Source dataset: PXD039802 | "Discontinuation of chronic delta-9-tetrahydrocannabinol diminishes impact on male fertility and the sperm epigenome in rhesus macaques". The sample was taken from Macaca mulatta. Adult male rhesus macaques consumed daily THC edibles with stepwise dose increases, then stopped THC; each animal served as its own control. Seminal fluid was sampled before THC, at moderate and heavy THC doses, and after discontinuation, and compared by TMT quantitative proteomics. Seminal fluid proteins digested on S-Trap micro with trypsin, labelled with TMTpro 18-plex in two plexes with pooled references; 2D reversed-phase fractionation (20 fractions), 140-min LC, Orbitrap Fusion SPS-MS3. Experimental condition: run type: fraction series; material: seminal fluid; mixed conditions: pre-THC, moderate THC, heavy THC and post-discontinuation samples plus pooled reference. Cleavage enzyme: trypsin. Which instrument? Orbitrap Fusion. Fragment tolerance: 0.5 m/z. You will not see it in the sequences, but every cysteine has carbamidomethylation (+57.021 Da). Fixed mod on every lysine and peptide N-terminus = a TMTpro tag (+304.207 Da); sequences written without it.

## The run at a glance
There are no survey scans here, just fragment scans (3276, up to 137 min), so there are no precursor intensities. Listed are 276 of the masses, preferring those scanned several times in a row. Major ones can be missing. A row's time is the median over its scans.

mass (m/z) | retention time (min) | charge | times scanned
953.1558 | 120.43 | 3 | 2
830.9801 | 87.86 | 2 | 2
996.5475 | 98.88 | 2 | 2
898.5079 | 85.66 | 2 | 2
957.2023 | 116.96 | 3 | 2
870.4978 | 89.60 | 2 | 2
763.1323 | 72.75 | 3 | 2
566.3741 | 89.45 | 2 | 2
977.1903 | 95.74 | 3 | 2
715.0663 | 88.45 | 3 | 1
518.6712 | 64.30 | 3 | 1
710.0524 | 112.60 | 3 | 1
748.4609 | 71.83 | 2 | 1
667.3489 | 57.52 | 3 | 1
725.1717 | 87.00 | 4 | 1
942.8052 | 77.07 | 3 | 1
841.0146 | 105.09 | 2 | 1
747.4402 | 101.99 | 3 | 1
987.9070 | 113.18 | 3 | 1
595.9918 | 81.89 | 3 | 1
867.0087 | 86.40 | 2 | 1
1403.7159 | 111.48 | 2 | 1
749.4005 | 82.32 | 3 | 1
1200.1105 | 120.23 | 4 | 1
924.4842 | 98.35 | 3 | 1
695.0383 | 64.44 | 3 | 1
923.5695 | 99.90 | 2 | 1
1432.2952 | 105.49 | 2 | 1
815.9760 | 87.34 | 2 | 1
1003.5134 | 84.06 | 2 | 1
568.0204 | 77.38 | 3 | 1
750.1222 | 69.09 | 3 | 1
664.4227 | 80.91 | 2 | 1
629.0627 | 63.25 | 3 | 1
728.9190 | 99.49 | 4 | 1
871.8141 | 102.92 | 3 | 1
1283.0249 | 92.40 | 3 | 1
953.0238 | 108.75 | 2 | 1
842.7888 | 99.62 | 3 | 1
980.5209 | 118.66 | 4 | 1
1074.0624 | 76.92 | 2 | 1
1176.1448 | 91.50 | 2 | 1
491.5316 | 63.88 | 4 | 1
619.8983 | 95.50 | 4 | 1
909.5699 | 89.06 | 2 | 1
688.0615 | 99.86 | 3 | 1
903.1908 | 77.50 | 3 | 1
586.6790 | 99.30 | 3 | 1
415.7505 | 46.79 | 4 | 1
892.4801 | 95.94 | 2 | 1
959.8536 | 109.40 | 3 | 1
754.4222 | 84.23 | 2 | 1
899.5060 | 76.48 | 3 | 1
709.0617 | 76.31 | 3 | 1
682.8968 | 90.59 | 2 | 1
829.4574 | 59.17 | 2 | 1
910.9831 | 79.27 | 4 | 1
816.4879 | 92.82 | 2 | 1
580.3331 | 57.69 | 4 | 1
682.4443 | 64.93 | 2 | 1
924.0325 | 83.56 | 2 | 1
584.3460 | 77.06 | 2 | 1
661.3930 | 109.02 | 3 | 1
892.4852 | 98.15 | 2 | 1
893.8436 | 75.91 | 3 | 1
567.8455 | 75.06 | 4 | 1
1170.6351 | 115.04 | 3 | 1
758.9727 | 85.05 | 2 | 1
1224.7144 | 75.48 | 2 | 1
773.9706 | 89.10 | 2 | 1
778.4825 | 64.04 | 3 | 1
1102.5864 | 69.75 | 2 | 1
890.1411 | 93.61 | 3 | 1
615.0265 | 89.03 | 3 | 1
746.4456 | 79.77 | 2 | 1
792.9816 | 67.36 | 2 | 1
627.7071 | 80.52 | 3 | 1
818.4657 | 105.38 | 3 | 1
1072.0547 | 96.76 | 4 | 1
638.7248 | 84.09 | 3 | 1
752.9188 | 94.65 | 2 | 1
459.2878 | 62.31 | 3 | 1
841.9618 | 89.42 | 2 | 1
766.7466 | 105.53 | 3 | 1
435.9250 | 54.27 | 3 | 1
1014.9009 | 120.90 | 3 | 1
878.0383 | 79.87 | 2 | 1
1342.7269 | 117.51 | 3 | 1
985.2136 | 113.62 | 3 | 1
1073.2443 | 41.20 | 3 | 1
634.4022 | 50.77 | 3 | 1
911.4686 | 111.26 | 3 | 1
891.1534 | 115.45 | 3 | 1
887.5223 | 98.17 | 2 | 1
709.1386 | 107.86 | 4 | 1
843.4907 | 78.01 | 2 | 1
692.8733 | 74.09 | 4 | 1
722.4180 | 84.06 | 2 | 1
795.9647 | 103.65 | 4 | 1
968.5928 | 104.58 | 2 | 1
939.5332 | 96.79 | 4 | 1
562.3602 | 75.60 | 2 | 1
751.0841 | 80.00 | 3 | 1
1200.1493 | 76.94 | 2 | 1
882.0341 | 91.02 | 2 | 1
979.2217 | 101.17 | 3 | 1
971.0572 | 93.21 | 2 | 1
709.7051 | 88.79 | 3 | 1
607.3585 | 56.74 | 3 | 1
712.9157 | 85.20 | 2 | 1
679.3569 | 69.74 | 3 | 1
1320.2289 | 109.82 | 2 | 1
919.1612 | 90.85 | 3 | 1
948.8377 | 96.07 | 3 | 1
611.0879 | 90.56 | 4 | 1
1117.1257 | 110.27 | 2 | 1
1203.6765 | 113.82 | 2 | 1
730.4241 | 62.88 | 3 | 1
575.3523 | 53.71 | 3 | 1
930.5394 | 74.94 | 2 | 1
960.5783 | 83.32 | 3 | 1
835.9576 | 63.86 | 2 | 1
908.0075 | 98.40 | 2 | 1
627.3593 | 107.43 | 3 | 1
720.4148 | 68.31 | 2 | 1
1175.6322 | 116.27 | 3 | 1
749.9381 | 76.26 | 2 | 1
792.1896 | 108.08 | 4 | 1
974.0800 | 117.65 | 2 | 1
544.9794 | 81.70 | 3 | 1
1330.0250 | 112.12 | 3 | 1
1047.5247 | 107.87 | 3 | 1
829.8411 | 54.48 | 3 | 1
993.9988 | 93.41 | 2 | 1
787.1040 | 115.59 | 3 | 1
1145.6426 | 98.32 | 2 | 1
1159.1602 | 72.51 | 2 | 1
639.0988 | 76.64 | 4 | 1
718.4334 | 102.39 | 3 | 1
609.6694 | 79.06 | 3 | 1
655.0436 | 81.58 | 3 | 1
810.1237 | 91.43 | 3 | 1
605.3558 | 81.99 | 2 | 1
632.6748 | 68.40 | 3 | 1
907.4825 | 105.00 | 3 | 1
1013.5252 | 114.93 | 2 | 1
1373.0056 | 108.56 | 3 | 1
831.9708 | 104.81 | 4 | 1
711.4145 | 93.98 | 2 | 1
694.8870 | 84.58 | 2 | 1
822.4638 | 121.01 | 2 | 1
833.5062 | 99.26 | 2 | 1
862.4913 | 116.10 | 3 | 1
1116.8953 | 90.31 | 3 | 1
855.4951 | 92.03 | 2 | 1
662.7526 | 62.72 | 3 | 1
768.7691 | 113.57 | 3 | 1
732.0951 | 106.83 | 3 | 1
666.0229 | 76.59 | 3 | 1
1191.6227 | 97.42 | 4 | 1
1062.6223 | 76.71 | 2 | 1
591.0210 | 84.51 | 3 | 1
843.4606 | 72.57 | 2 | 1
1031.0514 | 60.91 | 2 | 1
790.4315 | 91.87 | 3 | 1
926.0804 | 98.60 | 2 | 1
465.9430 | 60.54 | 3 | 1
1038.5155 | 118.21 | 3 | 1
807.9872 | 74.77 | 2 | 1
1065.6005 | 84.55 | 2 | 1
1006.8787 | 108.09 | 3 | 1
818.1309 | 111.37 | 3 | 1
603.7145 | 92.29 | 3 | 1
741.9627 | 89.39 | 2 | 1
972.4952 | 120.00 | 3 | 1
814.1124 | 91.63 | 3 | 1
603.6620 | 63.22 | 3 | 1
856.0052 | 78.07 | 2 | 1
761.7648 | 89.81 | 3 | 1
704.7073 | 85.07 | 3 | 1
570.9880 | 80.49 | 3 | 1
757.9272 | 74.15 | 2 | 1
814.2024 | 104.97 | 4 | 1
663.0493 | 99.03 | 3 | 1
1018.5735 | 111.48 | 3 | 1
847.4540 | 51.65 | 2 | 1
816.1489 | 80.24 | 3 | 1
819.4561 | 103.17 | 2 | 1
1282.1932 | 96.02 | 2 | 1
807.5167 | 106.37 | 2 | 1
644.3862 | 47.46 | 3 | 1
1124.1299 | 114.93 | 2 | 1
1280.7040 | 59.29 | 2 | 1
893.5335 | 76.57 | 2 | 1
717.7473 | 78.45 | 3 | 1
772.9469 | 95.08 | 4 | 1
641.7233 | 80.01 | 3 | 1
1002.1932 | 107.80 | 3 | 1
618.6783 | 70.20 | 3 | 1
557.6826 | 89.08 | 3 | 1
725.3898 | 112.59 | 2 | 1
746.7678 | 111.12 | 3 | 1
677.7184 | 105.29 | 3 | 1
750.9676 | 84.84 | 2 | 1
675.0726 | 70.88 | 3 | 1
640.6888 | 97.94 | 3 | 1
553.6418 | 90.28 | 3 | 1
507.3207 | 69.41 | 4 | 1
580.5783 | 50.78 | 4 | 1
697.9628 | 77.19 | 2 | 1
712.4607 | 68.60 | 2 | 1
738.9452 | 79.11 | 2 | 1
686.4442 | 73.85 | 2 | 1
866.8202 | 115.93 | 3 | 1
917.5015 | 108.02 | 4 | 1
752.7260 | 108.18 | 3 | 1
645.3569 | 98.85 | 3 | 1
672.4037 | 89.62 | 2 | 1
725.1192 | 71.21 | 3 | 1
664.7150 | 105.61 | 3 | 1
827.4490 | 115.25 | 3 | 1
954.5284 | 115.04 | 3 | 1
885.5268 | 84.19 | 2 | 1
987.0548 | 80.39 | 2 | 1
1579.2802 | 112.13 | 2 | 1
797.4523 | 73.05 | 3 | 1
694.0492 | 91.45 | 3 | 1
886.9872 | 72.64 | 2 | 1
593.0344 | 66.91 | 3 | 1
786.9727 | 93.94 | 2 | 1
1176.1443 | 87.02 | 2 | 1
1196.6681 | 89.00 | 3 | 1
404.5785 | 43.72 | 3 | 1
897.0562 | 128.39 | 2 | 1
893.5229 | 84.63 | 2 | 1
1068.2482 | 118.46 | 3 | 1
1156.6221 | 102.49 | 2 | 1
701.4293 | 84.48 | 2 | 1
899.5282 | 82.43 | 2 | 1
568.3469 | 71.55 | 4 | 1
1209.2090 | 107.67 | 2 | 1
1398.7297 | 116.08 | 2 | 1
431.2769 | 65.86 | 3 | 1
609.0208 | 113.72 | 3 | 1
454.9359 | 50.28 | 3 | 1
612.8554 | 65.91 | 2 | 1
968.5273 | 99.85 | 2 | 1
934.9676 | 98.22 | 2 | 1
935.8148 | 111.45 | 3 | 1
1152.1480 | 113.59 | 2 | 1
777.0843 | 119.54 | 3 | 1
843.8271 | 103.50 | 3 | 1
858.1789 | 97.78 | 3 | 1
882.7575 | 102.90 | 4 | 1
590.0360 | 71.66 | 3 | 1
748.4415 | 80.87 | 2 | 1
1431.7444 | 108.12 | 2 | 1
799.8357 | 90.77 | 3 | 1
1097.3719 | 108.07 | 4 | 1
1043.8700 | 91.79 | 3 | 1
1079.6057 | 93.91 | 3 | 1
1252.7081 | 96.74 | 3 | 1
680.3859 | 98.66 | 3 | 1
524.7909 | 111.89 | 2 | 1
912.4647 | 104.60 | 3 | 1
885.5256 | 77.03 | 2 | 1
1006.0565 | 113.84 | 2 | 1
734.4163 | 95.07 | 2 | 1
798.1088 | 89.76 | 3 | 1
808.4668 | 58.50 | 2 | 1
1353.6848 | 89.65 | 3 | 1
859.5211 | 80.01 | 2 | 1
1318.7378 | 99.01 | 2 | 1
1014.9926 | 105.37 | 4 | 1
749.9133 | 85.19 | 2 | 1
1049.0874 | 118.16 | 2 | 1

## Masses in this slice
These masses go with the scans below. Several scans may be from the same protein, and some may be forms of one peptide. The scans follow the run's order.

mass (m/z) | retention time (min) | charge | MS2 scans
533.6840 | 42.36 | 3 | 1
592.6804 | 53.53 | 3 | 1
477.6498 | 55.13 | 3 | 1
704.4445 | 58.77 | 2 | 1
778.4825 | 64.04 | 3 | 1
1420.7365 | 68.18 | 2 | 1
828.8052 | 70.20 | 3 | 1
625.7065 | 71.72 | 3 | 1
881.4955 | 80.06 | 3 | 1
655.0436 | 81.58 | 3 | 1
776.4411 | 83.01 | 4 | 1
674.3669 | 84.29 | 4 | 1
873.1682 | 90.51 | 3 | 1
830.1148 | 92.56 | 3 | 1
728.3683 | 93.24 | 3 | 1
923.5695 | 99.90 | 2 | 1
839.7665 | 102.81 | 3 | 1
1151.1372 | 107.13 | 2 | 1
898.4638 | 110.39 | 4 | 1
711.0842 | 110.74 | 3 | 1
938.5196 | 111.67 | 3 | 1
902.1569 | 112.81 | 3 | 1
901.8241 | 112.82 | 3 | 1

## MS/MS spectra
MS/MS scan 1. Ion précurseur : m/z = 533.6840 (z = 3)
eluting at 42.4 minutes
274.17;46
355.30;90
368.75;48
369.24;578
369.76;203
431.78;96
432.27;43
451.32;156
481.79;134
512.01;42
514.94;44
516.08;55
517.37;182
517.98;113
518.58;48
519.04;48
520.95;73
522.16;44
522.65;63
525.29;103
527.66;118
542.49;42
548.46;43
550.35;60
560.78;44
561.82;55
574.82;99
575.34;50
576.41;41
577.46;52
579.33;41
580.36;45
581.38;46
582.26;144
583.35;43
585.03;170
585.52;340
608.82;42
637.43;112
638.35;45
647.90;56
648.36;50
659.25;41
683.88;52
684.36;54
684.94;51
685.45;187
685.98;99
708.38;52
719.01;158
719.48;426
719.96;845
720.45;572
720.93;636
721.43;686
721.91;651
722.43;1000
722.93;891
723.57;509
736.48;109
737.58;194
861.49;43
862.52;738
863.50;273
Potential peptides:
1. KPGASVK (0.98)
Peak assignments: 369.24 -> b1++ | 431.78 -> y6++ | 451.32 -> y1 | 481.79 -> b4++ | 525.29 -> b5++ | 527.66 -> parent-H2O+++ | 550.35 -> y2 | 574.82 -> b6++ | 637.43 -> y3 | 638.35 -> y3 iso1 | 708.38 -> y4 | 737.58 -> b1 | 862.52 -> y6 | 863.50 -> y6 iso1

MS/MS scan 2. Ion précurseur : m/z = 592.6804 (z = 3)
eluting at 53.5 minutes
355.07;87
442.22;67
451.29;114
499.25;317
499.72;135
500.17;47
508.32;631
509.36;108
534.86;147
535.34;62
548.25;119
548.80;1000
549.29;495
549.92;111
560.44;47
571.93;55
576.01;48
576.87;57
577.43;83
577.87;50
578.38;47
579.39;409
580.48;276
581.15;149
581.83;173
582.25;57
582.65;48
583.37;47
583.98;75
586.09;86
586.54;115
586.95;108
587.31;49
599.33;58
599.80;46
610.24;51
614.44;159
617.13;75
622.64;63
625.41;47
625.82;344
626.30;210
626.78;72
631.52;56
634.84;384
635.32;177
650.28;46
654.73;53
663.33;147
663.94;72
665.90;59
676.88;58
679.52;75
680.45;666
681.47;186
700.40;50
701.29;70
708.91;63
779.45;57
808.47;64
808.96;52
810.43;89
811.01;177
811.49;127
Potential peptides:
1. HVGDLGNVTAGK (0.99)
Peak assignments: 451.29 -> y1 | 499.25 -> b7++ | 508.32 -> y2 | 509.36 -> y2 iso1 | 548.80 -> b8++ | 579.39 -> y3 | 586.95 -> parent-H2O+++ | 625.82 -> b10-H2O++ | 634.84 -> b10++ | 663.33 -> b11++ or y4-NH3 | 680.45 -> y4 | 681.47 -> y4 iso1 | 779.45 -> y5 | 808.47 -> b5-H2O

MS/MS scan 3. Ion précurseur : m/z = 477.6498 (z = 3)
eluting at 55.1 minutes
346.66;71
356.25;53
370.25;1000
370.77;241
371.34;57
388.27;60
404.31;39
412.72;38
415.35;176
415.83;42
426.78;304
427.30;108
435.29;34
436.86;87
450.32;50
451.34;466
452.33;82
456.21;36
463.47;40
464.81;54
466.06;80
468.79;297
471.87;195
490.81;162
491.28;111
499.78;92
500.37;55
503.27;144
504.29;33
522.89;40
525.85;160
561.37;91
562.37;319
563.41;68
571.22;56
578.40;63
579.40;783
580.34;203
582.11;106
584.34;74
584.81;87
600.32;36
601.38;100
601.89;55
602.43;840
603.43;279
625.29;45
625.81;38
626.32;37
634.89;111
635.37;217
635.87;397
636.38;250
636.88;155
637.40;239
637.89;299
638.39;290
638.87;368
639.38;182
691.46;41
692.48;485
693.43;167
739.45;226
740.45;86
Potential peptides:
1. VVVHLQK (0.99)
Peak assignments: 370.25 -> b4++ | 404.31 -> b1 | 415.35 -> y4++ | 426.78 -> b5++ | 451.34 -> y1 | 452.33 -> y1 iso1 | 464.81 -> y5++ | 471.87 -> parent-H2O+++ | 490.81 -> b6++ | 503.27 -> b2 | 504.29 -> b2 iso1 | 561.37 -> y2-H2O | 562.37 -> y2-NH3 | 563.41 -> y2-NH3 iso1 | 579.40 -> y2 | 580.34 -> y2 iso1 | 602.43 -> b3 | 603.43 -> b3 iso1 | 692.48 -> y3 | 693.43 -> y3 iso1 | 739.45 -> b4 | 740.45 -> b4 iso1

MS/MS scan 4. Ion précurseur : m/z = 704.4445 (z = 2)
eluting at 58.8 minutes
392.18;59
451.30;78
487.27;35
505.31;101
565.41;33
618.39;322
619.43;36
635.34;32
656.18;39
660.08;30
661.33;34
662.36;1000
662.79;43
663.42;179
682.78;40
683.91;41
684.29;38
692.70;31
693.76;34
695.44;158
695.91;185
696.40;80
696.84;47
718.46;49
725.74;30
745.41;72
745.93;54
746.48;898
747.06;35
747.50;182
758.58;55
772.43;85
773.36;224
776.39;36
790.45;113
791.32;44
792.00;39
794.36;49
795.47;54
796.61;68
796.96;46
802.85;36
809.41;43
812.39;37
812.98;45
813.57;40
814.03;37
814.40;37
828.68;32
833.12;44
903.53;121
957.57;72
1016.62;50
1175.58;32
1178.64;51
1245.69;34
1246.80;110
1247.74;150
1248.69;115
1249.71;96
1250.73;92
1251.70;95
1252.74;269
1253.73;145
Potential peptides:
1. SLLQPNK (0.99)
Peak assignments: 392.18 -> b1 | 451.30 -> y1 | 487.27 -> b2-H2O | 505.31 -> b2 | 565.41 -> y2 | 618.39 -> b3 | 619.43 -> b3 iso1 | 662.36 -> y3 | 695.44 -> parent-H2O++ | 718.46 -> a4 | 746.48 -> b4 | 772.43 -> y4-H2O | 773.36 -> y4-NH3 | 790.45 -> y4 | 791.32 -> y4 iso1 | 903.53 -> y5 | 957.57 -> b6 | 1016.62 -> y6

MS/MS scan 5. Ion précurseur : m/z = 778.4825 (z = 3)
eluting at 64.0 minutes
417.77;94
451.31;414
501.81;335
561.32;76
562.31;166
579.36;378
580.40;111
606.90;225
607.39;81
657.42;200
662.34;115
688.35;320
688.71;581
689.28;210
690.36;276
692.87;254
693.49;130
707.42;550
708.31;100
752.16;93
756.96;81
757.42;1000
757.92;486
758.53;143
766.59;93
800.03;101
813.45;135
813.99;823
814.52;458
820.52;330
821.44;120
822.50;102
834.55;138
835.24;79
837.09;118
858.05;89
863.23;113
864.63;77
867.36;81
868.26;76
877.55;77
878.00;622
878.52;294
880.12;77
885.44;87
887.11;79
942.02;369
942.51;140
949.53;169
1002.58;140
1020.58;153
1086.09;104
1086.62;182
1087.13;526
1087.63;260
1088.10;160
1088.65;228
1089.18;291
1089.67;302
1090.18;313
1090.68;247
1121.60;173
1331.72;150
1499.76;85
Potential peptides:
1. PKPAPLTAEIQQK (0.99)
Peak assignments: 417.77 -> b2++ | 451.31 -> y1 | 501.81 -> b4++ or y6-H2O++ | 562.31 -> y2-NH3 | 579.36 -> y2 | 580.40 -> y2 iso1 | 606.90 -> b6++ | 657.42 -> b7++ or y9-H2O++ | 690.36 -> y3-NH3 | 692.87 -> b8++ or y10-H2O++ | 707.42 -> y3 | 708.31 -> y3 iso1 | 757.42 -> b9++ | 813.99 -> b10++ | 820.52 -> y4 | 821.44 -> y4 iso1 | 834.55 -> b2 | 878.00 -> b11++ | 942.02 -> b12++ | 949.53 -> y5 | 1002.58 -> b4 | 1020.58 -> y6 | 1121.60 -> y7 | 1331.72 -> y9 | 1499.76 -> y11

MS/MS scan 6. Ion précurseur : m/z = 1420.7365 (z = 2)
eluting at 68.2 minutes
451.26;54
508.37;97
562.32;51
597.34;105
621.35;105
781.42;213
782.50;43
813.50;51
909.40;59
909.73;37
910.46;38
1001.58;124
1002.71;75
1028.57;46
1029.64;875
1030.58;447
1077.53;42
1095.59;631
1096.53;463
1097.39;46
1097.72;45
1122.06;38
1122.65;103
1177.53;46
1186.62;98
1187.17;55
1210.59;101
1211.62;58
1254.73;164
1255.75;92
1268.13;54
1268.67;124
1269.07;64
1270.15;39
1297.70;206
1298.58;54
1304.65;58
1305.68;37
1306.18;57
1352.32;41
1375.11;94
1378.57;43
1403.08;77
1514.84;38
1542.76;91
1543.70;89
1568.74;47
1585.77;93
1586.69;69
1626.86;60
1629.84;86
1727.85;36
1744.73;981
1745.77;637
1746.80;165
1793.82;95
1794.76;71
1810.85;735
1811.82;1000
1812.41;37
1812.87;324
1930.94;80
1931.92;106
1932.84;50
Potential peptides: not identified

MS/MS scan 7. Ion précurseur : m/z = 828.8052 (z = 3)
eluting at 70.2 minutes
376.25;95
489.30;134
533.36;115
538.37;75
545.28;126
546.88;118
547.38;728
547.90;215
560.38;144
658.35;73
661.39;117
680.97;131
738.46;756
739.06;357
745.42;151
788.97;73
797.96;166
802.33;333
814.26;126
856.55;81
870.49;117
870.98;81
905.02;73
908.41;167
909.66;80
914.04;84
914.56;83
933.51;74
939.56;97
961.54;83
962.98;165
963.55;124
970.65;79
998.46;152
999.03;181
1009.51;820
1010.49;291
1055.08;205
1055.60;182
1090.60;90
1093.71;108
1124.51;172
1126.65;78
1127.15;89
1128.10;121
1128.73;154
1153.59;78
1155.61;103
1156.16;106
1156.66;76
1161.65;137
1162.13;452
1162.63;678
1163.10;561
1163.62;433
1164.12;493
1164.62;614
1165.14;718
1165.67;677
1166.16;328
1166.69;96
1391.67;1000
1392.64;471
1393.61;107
Potential peptides:
1. ALATKPGLDTYSLGGGGAAR (0.99)
Peak assignments: 376.25 -> b1 | 489.30 -> b2 | 545.28 -> y7 | 547.38 -> b5++ | 560.38 -> b3 | 658.35 -> y8 | 661.39 -> b4 | 680.97 -> b8++ | 738.46 -> b9++ | 745.42 -> y9 | 788.97 -> b10++ | 870.49 -> b11++ | 905.02 -> b12-H2O++ | 908.41 -> y10 | 914.04 -> b12++ | 961.54 -> b13-H2O++ | 962.98 -> y17++ | 970.65 -> b13++ | 998.46 -> y18++ | 1009.51 -> y11 | 1010.49 -> y11 iso1 | 1055.08 -> y19++ | 1093.71 -> b5 | 1124.51 -> y12 | 1155.61 -> b19++ | 1391.67 -> y15 | 1392.64 -> y15 iso1

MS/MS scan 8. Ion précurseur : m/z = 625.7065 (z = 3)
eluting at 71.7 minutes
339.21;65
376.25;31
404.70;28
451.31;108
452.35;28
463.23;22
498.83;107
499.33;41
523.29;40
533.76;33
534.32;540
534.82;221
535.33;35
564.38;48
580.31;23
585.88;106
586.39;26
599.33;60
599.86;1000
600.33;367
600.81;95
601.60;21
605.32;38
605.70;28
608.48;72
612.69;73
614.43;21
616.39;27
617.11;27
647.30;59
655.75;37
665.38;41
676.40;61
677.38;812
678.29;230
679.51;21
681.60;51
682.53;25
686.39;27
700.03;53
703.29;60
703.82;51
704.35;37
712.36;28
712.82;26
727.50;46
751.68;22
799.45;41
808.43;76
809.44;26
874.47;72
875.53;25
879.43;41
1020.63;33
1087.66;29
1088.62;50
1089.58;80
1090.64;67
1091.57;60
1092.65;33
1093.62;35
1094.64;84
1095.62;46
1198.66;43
Potential peptides:
1. LHSLGLAAMPEK (0.99)
Peak assignments: 451.31 -> y1 | 452.35 -> y1 iso1 | 463.23 -> b6++ | 498.83 -> b7++ | 534.32 -> b8++ | 580.31 -> y2 | 599.86 -> b9++ | 614.43 -> a3 | 677.38 -> y3 | 678.29 -> y3 iso1 | 808.43 -> y4 | 809.44 -> y4 iso1 | 879.43 -> y5 | 1198.66 -> b9

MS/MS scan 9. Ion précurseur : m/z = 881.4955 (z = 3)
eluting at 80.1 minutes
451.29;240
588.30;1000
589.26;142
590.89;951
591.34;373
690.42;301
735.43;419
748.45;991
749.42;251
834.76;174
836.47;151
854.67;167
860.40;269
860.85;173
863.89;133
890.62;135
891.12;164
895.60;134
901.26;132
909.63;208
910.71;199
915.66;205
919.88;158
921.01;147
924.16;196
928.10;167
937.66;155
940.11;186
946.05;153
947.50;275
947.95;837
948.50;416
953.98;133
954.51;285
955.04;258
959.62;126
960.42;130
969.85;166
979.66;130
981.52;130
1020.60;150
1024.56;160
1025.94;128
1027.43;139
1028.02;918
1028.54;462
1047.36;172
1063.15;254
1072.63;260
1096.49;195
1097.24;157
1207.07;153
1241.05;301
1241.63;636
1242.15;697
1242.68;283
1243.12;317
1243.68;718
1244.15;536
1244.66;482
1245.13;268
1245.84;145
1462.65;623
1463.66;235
Potential peptides:
1. PADFPQWNSDKPSLK (0.99)
Peak assignments: 451.29 -> y1 | 588.30 -> b3 | 589.26 -> b3 iso1 | 590.89 -> y5++ | 735.43 -> b4 | 748.45 -> y4 | 749.42 -> y4 iso1 | 947.95 -> b11++ | 954.51 -> y11++ | 960.42 -> b6 | 1028.02 -> y12++ | 1096.49 -> b14++ | 1462.65 -> b10 | 1463.66 -> b10 iso1

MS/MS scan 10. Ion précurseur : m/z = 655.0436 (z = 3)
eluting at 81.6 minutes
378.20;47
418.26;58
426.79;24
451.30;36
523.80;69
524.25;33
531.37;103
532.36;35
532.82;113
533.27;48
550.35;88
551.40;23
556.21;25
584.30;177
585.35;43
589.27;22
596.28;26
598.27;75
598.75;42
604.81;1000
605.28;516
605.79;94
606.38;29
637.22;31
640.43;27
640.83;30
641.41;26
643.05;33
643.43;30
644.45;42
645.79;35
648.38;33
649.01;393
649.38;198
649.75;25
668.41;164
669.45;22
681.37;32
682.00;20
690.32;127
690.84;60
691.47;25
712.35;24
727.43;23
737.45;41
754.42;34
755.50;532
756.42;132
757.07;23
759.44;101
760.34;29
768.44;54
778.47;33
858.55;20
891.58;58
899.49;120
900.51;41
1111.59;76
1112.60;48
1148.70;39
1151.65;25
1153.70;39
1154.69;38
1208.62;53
Potential peptides:
1. LLHSPPDMLAPLAQR (0.99)
Peak assignments: 418.26 -> b1 | 531.37 -> b2 | 532.36 -> b2 iso1 | 532.82 -> b7++ | 584.30 -> y5 | 585.35 -> y5 iso1 | 598.27 -> b8++ | 604.81 -> y11++ | 640.43 -> a3 | 648.38 -> y12++ | 649.38 -> parent-H2O+++ | 668.41 -> b3 | 669.45 -> b3 iso1 | 690.32 -> b10++ | 737.45 -> b4-H2O | 755.50 -> b4 | 756.42 -> b4 iso1 | 768.44 -> y7 | 899.49 -> y8 | 900.51 -> y8 iso1 | 1111.59 -> y10 | 1112.60 -> y10 iso1 | 1208.62 -> y11

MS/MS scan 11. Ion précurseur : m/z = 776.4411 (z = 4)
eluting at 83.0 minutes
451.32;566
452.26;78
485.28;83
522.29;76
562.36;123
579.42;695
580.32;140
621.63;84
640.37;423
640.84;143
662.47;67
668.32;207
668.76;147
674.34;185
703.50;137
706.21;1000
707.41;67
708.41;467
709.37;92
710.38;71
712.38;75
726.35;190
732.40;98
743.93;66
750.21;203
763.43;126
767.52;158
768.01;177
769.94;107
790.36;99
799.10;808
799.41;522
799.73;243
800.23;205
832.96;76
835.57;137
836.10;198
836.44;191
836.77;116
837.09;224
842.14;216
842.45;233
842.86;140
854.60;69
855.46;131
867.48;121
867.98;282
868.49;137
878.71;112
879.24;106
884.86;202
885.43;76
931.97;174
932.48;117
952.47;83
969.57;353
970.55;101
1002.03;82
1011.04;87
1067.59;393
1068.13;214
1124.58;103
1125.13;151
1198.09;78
Potential peptides:
1. AVCVLKGDSPVQGTINFEQK (0.99)
Peak assignments: 451.32 -> y1 | 452.26 -> y1 iso1 | 562.36 -> y2-NH3 | 579.42 -> y2 | 580.32 -> y2 iso1 | 640.37 -> b6++ | 708.41 -> y3 | 709.37 -> y3 iso1 | 769.94 -> b9++ | 855.46 -> y4 | 867.98 -> b11++ | 931.97 -> b12++ | 969.57 -> y5 | 970.55 -> y5 iso1 | 1011.04 -> b14++ | 1067.59 -> b15++ | 1125.13 -> b16++ | 1198.09 -> b17++

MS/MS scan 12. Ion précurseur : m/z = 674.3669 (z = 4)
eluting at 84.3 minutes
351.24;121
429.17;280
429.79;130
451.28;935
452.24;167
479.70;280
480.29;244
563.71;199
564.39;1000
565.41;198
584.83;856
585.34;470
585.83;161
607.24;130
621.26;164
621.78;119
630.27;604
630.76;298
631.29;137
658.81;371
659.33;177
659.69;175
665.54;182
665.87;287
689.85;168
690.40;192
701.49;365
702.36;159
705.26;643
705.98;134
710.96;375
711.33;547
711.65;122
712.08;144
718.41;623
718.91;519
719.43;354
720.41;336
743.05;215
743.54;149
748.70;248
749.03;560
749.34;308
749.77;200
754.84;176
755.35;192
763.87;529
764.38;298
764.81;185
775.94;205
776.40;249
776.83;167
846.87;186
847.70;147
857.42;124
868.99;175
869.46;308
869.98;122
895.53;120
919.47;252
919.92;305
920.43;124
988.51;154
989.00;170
Potential peptides:
1. MGNLHTWDGPLPPSWHIK (0.99)
Peak assignments: 451.28 -> y1 | 452.24 -> y1 iso1 | 564.39 -> y2 | 565.41 -> y2 iso1 | 584.83 -> y7++ | 607.24 -> b3 | 630.27 -> b8++ | 658.81 -> b9++ | 689.85 -> y9++ | 701.49 -> y3 | 711.33 -> b16+++ | 718.41 -> y10++ | 749.03 -> b17+++ | 763.87 -> b11++ | 775.94 -> y11++ | 857.42 -> b5 | 868.99 -> y12++ | 919.92 -> y13++ | 988.51 -> y14++ or b15-H2O++

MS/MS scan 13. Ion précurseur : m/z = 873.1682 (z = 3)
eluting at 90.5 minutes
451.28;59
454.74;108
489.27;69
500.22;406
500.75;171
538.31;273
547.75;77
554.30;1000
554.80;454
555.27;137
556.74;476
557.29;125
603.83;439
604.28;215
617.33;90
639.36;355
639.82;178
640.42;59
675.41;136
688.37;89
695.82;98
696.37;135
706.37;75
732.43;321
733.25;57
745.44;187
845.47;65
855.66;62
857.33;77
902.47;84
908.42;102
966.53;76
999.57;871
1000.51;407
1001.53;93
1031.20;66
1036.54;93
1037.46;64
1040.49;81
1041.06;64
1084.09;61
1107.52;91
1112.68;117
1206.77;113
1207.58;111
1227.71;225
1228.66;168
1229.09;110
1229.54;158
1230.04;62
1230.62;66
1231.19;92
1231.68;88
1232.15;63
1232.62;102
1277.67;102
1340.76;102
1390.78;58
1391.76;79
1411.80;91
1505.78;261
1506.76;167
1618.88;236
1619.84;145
Potential peptides:
1. LAQAGYQAVAIDLPGLGHSK (0.99)
Peak assignments: 451.28 -> y1 | 454.74 -> b6++ | 489.27 -> b2 | 500.22 -> y7++ | 538.31 -> y2 | 554.30 -> b8++ | 556.74 -> y8++ | 603.83 -> b9++ | 617.33 -> b3 | 639.36 -> b10++ | 675.41 -> y3 | 688.37 -> b4 | 696.37 -> b11++ | 706.37 -> y11++ | 732.43 -> y4 | 733.25 -> y4 iso1 | 745.44 -> b5 | 845.47 -> y5 | 855.66 -> y14++ | 902.47 -> y6 | 908.42 -> b6 | 999.57 -> y7 | 1000.51 -> y7 iso1 | 1036.54 -> b7 | 1037.46 -> b7 iso1 | 1040.49 -> b18++ | 1084.09 -> b19++ | 1107.52 -> b8 | 1112.68 -> y8 | 1206.77 -> b9 | 1227.71 -> y9 | 1228.66 -> y9 iso1 | 1277.67 -> b10 | 1340.76 -> y10 | 1390.78 -> b11 | 1411.80 -> y11 | 1505.78 -> b12 | 1506.76 -> b12 iso1 | 1618.88 -> b13 | 1619.84 -> b13 iso1

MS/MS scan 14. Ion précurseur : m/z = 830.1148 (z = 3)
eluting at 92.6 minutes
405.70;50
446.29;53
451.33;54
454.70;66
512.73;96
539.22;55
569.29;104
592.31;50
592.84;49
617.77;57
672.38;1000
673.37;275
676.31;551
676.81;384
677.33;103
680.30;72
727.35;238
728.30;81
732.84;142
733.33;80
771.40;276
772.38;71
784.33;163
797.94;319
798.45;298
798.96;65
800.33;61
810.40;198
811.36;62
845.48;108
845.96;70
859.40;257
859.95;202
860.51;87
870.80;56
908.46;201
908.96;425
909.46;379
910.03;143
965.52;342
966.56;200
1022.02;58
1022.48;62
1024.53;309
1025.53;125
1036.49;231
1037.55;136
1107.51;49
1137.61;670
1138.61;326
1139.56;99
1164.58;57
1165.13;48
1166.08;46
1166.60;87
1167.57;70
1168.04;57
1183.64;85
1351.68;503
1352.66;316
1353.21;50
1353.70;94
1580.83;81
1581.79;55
Potential peptides:
1. SFGMTPVLPAFAGHVPEAVTR (0.99)
Peak assignments: 446.29 -> y4 | 451.33 -> y13+++ | 454.70 -> y8++ | 512.73 -> b7++ | 539.22 -> b2 | 569.29 -> b8++ | 592.31 -> y11++ | 672.38 -> y6 | 673.37 -> y6 iso1 | 676.31 -> y13++ | 727.35 -> b4 | 728.30 -> b4 iso1 | 732.84 -> y14++ | 771.40 -> y7 | 772.38 -> y7 iso1 | 810.40 -> b5-H2O | 811.36 -> b5-H2O iso1 | 859.40 -> b14++ | 908.46 -> y8 | 908.96 -> b15++ | 965.52 -> y9 | 966.56 -> y9 iso1 | 1022.48 -> b17++ | 1024.53 -> b7 | 1025.53 -> b7 iso1 | 1036.49 -> y10 | 1037.55 -> y10 iso1 | 1137.61 -> b8 | 1138.61 -> b8 iso1 | 1166.60 -> y11-NH3 | 1167.57 -> y11-NH3 iso1 | 1183.64 -> y11 | 1351.68 -> y13 | 1352.66 -> y13 iso1 | 1580.83 -> b13 | 1581.79 -> b13 iso1

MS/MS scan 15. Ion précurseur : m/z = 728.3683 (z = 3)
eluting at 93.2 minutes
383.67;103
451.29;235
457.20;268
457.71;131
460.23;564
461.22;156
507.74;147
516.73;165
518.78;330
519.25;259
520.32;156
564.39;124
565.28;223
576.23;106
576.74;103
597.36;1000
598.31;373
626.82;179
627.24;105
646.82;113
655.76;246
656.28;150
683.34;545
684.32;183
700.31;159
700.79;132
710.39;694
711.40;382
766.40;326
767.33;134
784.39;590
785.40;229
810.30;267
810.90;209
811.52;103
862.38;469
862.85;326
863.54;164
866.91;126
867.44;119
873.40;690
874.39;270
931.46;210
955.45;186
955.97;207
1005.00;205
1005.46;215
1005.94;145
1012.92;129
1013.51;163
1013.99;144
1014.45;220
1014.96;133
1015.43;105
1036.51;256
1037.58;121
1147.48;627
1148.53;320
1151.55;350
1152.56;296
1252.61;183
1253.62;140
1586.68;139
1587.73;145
Potential peptides:
1. ASGYTFTDYYLHWVR (0.99)
Peak assignments: 460.23 -> y3 | 461.22 -> y3 iso1 | 507.74 -> b7-H2O++ | 516.73 -> b7++ | 518.78 -> y7++ | 565.28 -> b8-H2O++ | 576.23 -> y8++ | 597.36 -> y4 | 598.31 -> y4 iso1 | 626.82 -> y9++ | 646.82 -> b9-H2O++ | 655.76 -> b9++ | 683.34 -> b4 | 684.32 -> b4 iso1 | 700.31 -> y10++ | 710.39 -> y5 | 711.40 -> y5 iso1 | 766.40 -> b5-H2O | 767.33 -> b5-H2O iso1 | 784.39 -> b5 | 785.40 -> b5 iso1 | 862.38 -> b12++ | 873.40 -> y6 | 874.39 -> y6 iso1 | 931.46 -> b6 | 955.45 -> b13++ | 1005.46 -> b14++ | 1014.45 -> b7-H2O | 1036.51 -> y7 | 1037.58 -> y7 iso1 | 1147.48 -> b8 | 1148.53 -> b8 iso1 | 1151.55 -> y8 | 1152.56 -> y8 iso1 | 1252.61 -> y9 | 1253.62 -> y9 iso1 | 1586.68 -> b11 | 1587.73 -> b11 iso1

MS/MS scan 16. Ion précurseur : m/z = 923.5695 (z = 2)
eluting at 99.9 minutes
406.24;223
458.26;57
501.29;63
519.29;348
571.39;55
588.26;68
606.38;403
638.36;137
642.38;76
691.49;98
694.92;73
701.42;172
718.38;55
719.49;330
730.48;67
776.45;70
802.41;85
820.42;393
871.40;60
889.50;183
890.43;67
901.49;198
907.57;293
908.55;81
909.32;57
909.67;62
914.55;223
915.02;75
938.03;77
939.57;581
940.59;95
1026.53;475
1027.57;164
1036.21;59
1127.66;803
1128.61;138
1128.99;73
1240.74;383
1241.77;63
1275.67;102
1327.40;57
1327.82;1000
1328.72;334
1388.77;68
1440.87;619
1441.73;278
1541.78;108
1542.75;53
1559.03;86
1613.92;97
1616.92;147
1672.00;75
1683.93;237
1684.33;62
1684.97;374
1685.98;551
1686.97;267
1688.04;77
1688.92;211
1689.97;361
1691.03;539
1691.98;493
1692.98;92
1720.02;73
Potential peptides:
1. TISLTSPSLALAVIR (0.99)
Peak assignments: 406.24 -> b1 | 458.26 -> y4 | 501.29 -> b2-H2O | 519.29 -> b2 | 571.39 -> y5 | 588.26 -> b3-H2O | 606.38 -> b3 | 642.38 -> y6 | 691.49 -> a4 | 701.42 -> b4-H2O | 719.49 -> b4 | 802.41 -> b5-H2O | 820.42 -> b5 | 889.50 -> b6-H2O | 890.43 -> b6-H2O iso1 | 907.57 -> b6 | 908.55 -> b6 iso1 | 914.55 -> parent-H2O++ | 939.57 -> y9 | 940.59 -> y9 iso1 | 1026.53 -> y10 | 1027.57 -> y10 iso1 | 1127.66 -> y11 | 1128.61 -> y11 iso1 | 1240.74 -> y12 | 1241.77 -> y12 iso1 | 1275.67 -> b10 | 1327.82 -> y13 | 1328.72 -> y13 iso1 | 1388.77 -> b11 | 1440.87 -> y14 | 1441.73 -> y14 iso1 | 1559.03 -> b13 | 1672.00 -> b14

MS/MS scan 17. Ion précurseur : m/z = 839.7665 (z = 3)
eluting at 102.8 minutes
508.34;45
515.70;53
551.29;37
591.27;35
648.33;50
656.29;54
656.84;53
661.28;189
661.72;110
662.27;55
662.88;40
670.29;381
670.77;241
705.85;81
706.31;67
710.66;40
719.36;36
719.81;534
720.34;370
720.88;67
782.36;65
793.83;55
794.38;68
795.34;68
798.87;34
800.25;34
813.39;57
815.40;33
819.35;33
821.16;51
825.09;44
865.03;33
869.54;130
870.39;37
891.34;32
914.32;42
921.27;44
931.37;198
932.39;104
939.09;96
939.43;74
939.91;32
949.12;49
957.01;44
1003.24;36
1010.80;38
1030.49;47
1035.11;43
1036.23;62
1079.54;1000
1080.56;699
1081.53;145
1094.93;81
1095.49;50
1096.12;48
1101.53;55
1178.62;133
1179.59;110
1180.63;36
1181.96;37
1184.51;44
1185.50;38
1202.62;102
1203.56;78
Potential peptides:
1. YSNFDVATHVPLMFYVPGR (0.99)
Peak assignments: 591.27 -> y5 | 661.28 -> b9-H2O++ | 670.29 -> b9++ | 719.81 -> b10++ | 869.54 -> y7 | 870.39 -> y7 iso1 | 931.37 -> b5 | 932.39 -> b5 iso1 | 1030.49 -> b6 | 1079.54 -> y9 | 1080.56 -> y9 iso1 | 1094.93 -> b16++ | 1101.53 -> b7 | 1178.62 -> y10 | 1179.59 -> y10 iso1 | 1202.62 -> b8 | 1203.56 -> b8 iso1

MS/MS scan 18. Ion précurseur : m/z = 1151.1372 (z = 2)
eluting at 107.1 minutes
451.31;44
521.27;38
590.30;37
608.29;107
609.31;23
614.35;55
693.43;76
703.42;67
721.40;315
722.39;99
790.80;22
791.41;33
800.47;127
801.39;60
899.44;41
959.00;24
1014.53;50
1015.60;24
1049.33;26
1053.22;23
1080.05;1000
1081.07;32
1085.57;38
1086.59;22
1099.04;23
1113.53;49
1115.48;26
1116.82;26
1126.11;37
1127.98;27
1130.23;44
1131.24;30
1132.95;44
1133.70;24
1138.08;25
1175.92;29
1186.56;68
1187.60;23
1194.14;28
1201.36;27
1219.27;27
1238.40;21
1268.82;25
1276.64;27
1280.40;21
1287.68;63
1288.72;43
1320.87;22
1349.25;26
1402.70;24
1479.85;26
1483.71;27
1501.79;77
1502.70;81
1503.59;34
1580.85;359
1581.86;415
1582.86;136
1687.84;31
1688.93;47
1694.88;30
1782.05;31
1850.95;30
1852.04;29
Potential peptides:
1. SESLPPVTTWVWYK (0.99)
Peak assignments: 451.31 -> y1 | 521.27 -> b2 | 590.30 -> b3-H2O | 608.29 -> b3 | 609.31 -> b3 iso1 | 614.35 -> y2 | 693.43 -> a4 | 703.42 -> b4-H2O | 721.40 -> b4 | 722.39 -> b4 iso1 | 800.47 -> y3 or b5-H2O | 899.44 -> y4 | 1014.53 -> b7 | 1015.60 -> b7 iso1 | 1085.57 -> y5 | 1086.59 -> y5 iso1 | 1115.48 -> b8 | 1186.56 -> y6 | 1187.60 -> y6 iso1 | 1287.68 -> y7 | 1288.72 -> y7 iso1 | 1402.70 -> b10 | 1501.79 -> b11 | 1502.70 -> b11 iso1 | 1580.85 -> y10 | 1581.86 -> y10 iso1 | 1687.84 -> b12 | 1850.95 -> b13 | 1852.04 -> b13 iso1

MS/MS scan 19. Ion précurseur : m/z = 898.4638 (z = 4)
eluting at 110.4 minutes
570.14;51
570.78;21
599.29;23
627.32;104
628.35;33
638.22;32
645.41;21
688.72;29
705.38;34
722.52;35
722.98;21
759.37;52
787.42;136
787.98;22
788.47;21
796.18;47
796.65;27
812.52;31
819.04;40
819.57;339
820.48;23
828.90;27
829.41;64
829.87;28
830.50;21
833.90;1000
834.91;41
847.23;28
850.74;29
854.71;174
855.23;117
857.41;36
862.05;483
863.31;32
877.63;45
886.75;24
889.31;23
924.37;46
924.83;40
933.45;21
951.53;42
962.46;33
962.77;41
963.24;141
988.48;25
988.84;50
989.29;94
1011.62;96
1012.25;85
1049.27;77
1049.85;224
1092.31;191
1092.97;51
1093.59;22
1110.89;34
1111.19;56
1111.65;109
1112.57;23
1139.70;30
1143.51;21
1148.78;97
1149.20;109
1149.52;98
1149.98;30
Potential peptides:
1. GAGHPCYLDKPEEWHTGLLDFLQGLQ via the M+1 peak (0.98)
Peak assignments: 627.32 -> b4 | 628.35 -> b4 iso1 | 705.38 -> y6 | 854.71 -> b10++ | 1011.62 -> b21+++ | 1148.78 -> b25+++

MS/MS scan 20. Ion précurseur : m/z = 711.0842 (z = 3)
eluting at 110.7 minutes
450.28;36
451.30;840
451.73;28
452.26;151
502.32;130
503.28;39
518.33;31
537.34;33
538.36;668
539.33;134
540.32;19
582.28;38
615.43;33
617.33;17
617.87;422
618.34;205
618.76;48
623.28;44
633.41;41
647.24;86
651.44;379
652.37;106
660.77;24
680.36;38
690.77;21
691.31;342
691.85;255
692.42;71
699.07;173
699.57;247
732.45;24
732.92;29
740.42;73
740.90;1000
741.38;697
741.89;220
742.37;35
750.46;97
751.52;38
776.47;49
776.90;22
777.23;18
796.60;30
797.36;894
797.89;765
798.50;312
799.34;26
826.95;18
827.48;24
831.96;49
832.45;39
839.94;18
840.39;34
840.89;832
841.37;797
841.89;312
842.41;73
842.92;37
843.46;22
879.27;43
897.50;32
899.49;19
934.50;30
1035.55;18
Potential peptides:
1. NVFQLEQAFVLSK (0.99)
Peak assignments: 451.30 -> y1 | 538.36 -> y2 | 539.33 -> y2 iso1 | 617.87 -> b8++ | 633.41 -> y3-H2O | 647.24 -> b3-H2O | 651.44 -> y3 | 652.37 -> y3 iso1 | 691.31 -> b9++ | 740.90 -> b10++ | 750.46 -> y4 | 751.52 -> y4 iso1 | 797.36 -> b11++ | 840.89 -> b12++ | 897.50 -> y5 | 1035.55 -> b6

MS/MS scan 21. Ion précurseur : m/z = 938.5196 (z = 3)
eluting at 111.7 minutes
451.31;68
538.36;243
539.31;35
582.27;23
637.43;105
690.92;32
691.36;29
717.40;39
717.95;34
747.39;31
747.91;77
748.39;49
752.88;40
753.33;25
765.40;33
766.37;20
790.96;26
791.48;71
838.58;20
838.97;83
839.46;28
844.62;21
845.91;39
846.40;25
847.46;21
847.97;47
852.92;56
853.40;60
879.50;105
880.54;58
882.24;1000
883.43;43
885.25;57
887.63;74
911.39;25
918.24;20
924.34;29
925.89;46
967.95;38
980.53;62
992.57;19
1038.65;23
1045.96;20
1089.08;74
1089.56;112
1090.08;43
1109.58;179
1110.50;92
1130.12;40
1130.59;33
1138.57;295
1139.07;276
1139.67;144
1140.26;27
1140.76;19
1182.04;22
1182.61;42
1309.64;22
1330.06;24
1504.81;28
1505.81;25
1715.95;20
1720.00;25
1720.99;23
Potential peptides:
1. ALSFGSLEPNLAGEMINQVSK (0.99)
Peak assignments: 451.31 -> y1 | 538.36 -> y2 | 539.31 -> y2 iso1 | 637.43 -> y3 | 690.92 -> y10++ | 717.40 -> b11++ | 748.39 -> y4-NH3 | 752.88 -> b12++ | 765.40 -> y4 | 766.37 -> y4 iso1 | 839.46 -> a6 | 845.91 -> b14++ | 852.92 -> y13++ | 879.50 -> y5 | 880.54 -> y5 iso1 | 911.39 -> b15++ | 967.95 -> b16++ | 980.53 -> b7 | 992.57 -> y6 | 1089.56 -> b18++ | 1109.58 -> b8 | 1110.50 -> b8 iso1 | 1138.57 -> b19++ | 1182.04 -> b20++ | 1309.64 -> y9 | 1504.81 -> b12 | 1505.81 -> b12 iso1

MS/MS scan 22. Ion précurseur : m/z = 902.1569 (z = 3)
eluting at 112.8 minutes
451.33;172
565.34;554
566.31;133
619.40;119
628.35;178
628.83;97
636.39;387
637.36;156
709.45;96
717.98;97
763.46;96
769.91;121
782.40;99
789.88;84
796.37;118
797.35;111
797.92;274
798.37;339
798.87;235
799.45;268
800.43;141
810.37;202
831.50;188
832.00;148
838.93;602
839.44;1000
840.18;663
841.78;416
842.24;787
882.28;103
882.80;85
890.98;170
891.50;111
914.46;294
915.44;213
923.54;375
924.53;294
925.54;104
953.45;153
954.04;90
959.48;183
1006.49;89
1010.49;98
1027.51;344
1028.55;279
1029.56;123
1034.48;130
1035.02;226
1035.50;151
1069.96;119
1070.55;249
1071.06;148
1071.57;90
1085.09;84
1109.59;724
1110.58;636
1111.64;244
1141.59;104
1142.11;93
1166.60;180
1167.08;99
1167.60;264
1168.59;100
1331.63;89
Potential peptides:
1. YQLTLWGPEGN(+0.98)ILDYANK (0.25)
2. YQLTLWGPEGNILDYANK via the M+1 peak (0.20)
3. YQLTLWGPEGNILDYAN(+0.98)K (0.15)
Peak assignments under the best match: 451.33 -> y1 | 565.34 -> y2 | 566.31 -> y2 iso1 | 619.40 -> y3-NH3 | 628.35 -> y8++ | 636.39 -> y3 | 637.36 -> y3 iso1 | 709.45 -> b3 | 769.91 -> y11++ | 798.37 -> y12++ | 799.45 -> y4 | 800.43 -> y4 iso1 | 810.37 -> b4 | 839.44 -> b12++ | 891.50 -> y13++ | 914.46 -> y5 | 915.44 -> y5 iso1 | 923.54 -> b5 | 953.45 -> b14++ | 1010.49 -> y6-NH3 | 1027.51 -> y6 | 1028.55 -> y6 iso1 | 1035.02 -> b15++ | 1070.55 -> b16++ | 1109.59 -> b6 | 1110.58 -> b6 iso1 | 1166.60 -> b7

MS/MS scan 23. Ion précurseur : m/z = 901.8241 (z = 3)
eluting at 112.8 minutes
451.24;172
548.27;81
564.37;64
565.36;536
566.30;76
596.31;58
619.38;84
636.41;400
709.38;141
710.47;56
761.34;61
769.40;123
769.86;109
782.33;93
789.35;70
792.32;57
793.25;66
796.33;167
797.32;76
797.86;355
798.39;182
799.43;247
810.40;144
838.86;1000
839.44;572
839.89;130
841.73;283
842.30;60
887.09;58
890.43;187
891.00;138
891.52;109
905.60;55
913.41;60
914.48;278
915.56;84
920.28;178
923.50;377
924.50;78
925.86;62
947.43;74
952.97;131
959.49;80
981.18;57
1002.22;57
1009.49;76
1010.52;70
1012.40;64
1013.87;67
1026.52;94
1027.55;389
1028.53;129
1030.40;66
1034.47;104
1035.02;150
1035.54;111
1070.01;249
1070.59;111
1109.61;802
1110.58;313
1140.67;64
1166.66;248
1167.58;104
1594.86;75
Potential peptides:
1. YQLTLWGPEGNILDYANK (0.99)
Peak assignments: 451.24 -> y1 | 548.27 -> y2-NH3 | 565.36 -> y2 | 566.30 -> y2 iso1 | 596.31 -> b2 | 619.38 -> y3-NH3 | 636.41 -> y3 | 709.38 -> b3 | 710.47 -> b3 iso1 | 769.40 -> y11++ | 782.33 -> b11++ or y4-NH3 | 797.86 -> y12++ | 799.43 -> y4 | 810.40 -> b4 | 838.86 -> b12++ | 891.00 -> y13++ | 905.60 -> b5-H2O | 914.48 -> y5 | 915.56 -> y5 iso1 | 923.50 -> b5 | 924.50 -> b5 iso1 | 947.43 -> y14++ | 952.97 -> b14++ | 1009.49 -> y6-H2O | 1027.55 -> y6 | 1028.53 -> y6 iso1 | 1035.02 -> b15++ | 1070.01 -> b16++ | 1109.61 -> b6 | 1110.58 -> b6 iso1 | 1140.67 -> y7 | 1166.66 -> b7 | 1167.58 -> b7 iso1 | 1594.86 -> y12

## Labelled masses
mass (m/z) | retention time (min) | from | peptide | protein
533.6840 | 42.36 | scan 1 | KPGASVK | Ig-like domain-containing protein (A0A5F7ZWI2)
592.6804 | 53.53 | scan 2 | HVGDLGNVTAGK | SOD1
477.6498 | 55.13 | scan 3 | VVVHLQK | CTSC
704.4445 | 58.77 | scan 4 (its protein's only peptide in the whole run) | SLLQPNK | C8A (rests on one peptide)
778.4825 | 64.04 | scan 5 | PKPAPLTAEIQQK | CTSC
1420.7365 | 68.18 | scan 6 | unassigned | -
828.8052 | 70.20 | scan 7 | ALATKPGLDTYSLGGGGAAR | NAGLU
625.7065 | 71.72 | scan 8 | LHSLGLAAMPEK | NPEPPS
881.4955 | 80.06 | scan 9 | PADFPQWNSDKPSLK | IDS
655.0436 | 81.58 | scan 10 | LLHSPPDMLAPLAQR | Adhesion G-protein coupled receptor G2 (A0A8J8Y8Z3)
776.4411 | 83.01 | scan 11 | AVCVLKGDSPVQGTINFEQK | SOD1
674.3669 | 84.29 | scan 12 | MGNLHTWDGPLPPSWHIK | NAGLU
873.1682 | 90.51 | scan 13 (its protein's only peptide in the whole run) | LAQAGYQAVAIDLPGLGHSK | ABHD14B (rests on one peptide)
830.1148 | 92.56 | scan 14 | SFGMTPVLPAFAGHVPEAVTR | NAGLU
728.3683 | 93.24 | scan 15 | ASGYTFTDYYLHWVR | Ig-like domain-containing protein (A0A5F7ZWI2)
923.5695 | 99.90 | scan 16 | TISLTSPSLALAVIR | Adhesion G-protein coupled receptor G2 (A0A8J8Y8Z3)
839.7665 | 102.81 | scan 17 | YSNFDVATHVPLMFYVPGR | IDS
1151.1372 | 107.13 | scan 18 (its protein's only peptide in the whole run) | SESLPPVTTWVWYK | BSG (rests on one peptide)
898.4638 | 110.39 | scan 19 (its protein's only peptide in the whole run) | GAGHPCYLDKPEEWHTGLLDFLQGLQ via the M+1 peak | ABHD14B (rests on one peptide)
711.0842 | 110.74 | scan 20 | NVFQLEQAFVLSK | NAGLU
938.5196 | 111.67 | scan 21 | ALSFGSLEPNLAGEMINQVSK | Adhesion G-protein coupled receptor G2 (A0A8J8Y8Z3)
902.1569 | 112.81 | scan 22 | YQLTLWGPEGN(+0.98)ILDYANK (only a guess) | NAGLU, if the peptide is right
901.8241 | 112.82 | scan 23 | YQLTLWGPEGNILDYANK | NAGLU

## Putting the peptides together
- Scans 1 and 15: 2 peptides of Ig-like domain-containing protein (A0A5F7ZWI2). These scans cover residues 36-42 and 47-61 of its 124 residues.
- Scans 2 and 11: 2 peptides of Superoxide dismutase [Cu-Zn] (SOD1, Q8HXQ0). These scans cover residues 5-24 and 81-92 of its 154 residues.
- Scans 3 and 5: 2 peptides of Dipeptidyl peptidase 1 (CTSC, F7H3F1). These scans cover residues 64-70 and 215-227 of its 463 residues.
- Scans 7, 12, 14, 20 and 23: 5 peptides of Alpha-N-acetylglucosaminidase (NAGLU, A0A5F8AMJ9). These scans cover residues 55-74, 204-221, 235-255, 644-661 and 700-712 of its 743 residues. Scan 22 may belong here too.
- Scans 9 and 17: 2 peptides of Iduronate 2-sulfatase (IDS, H9FTX2). These scans cover residues 348-366 and 469-483 of its 550 residues.
- Scans 10, 16 and 21: 3 peptides of Adhesion G-protein coupled receptor G2 (EGK_20311, A0A8J8Y8Z3). These scans cover residues 387-422 and 440-454 of its 1017 residues.
- Scans 13 and 19: 2 peptides of Putative protein-lysine deacylase ABHD14B (ABHD14B, A0A5F7ZH65). These scans cover residues 122-141 and 250-275 of its 275 residues.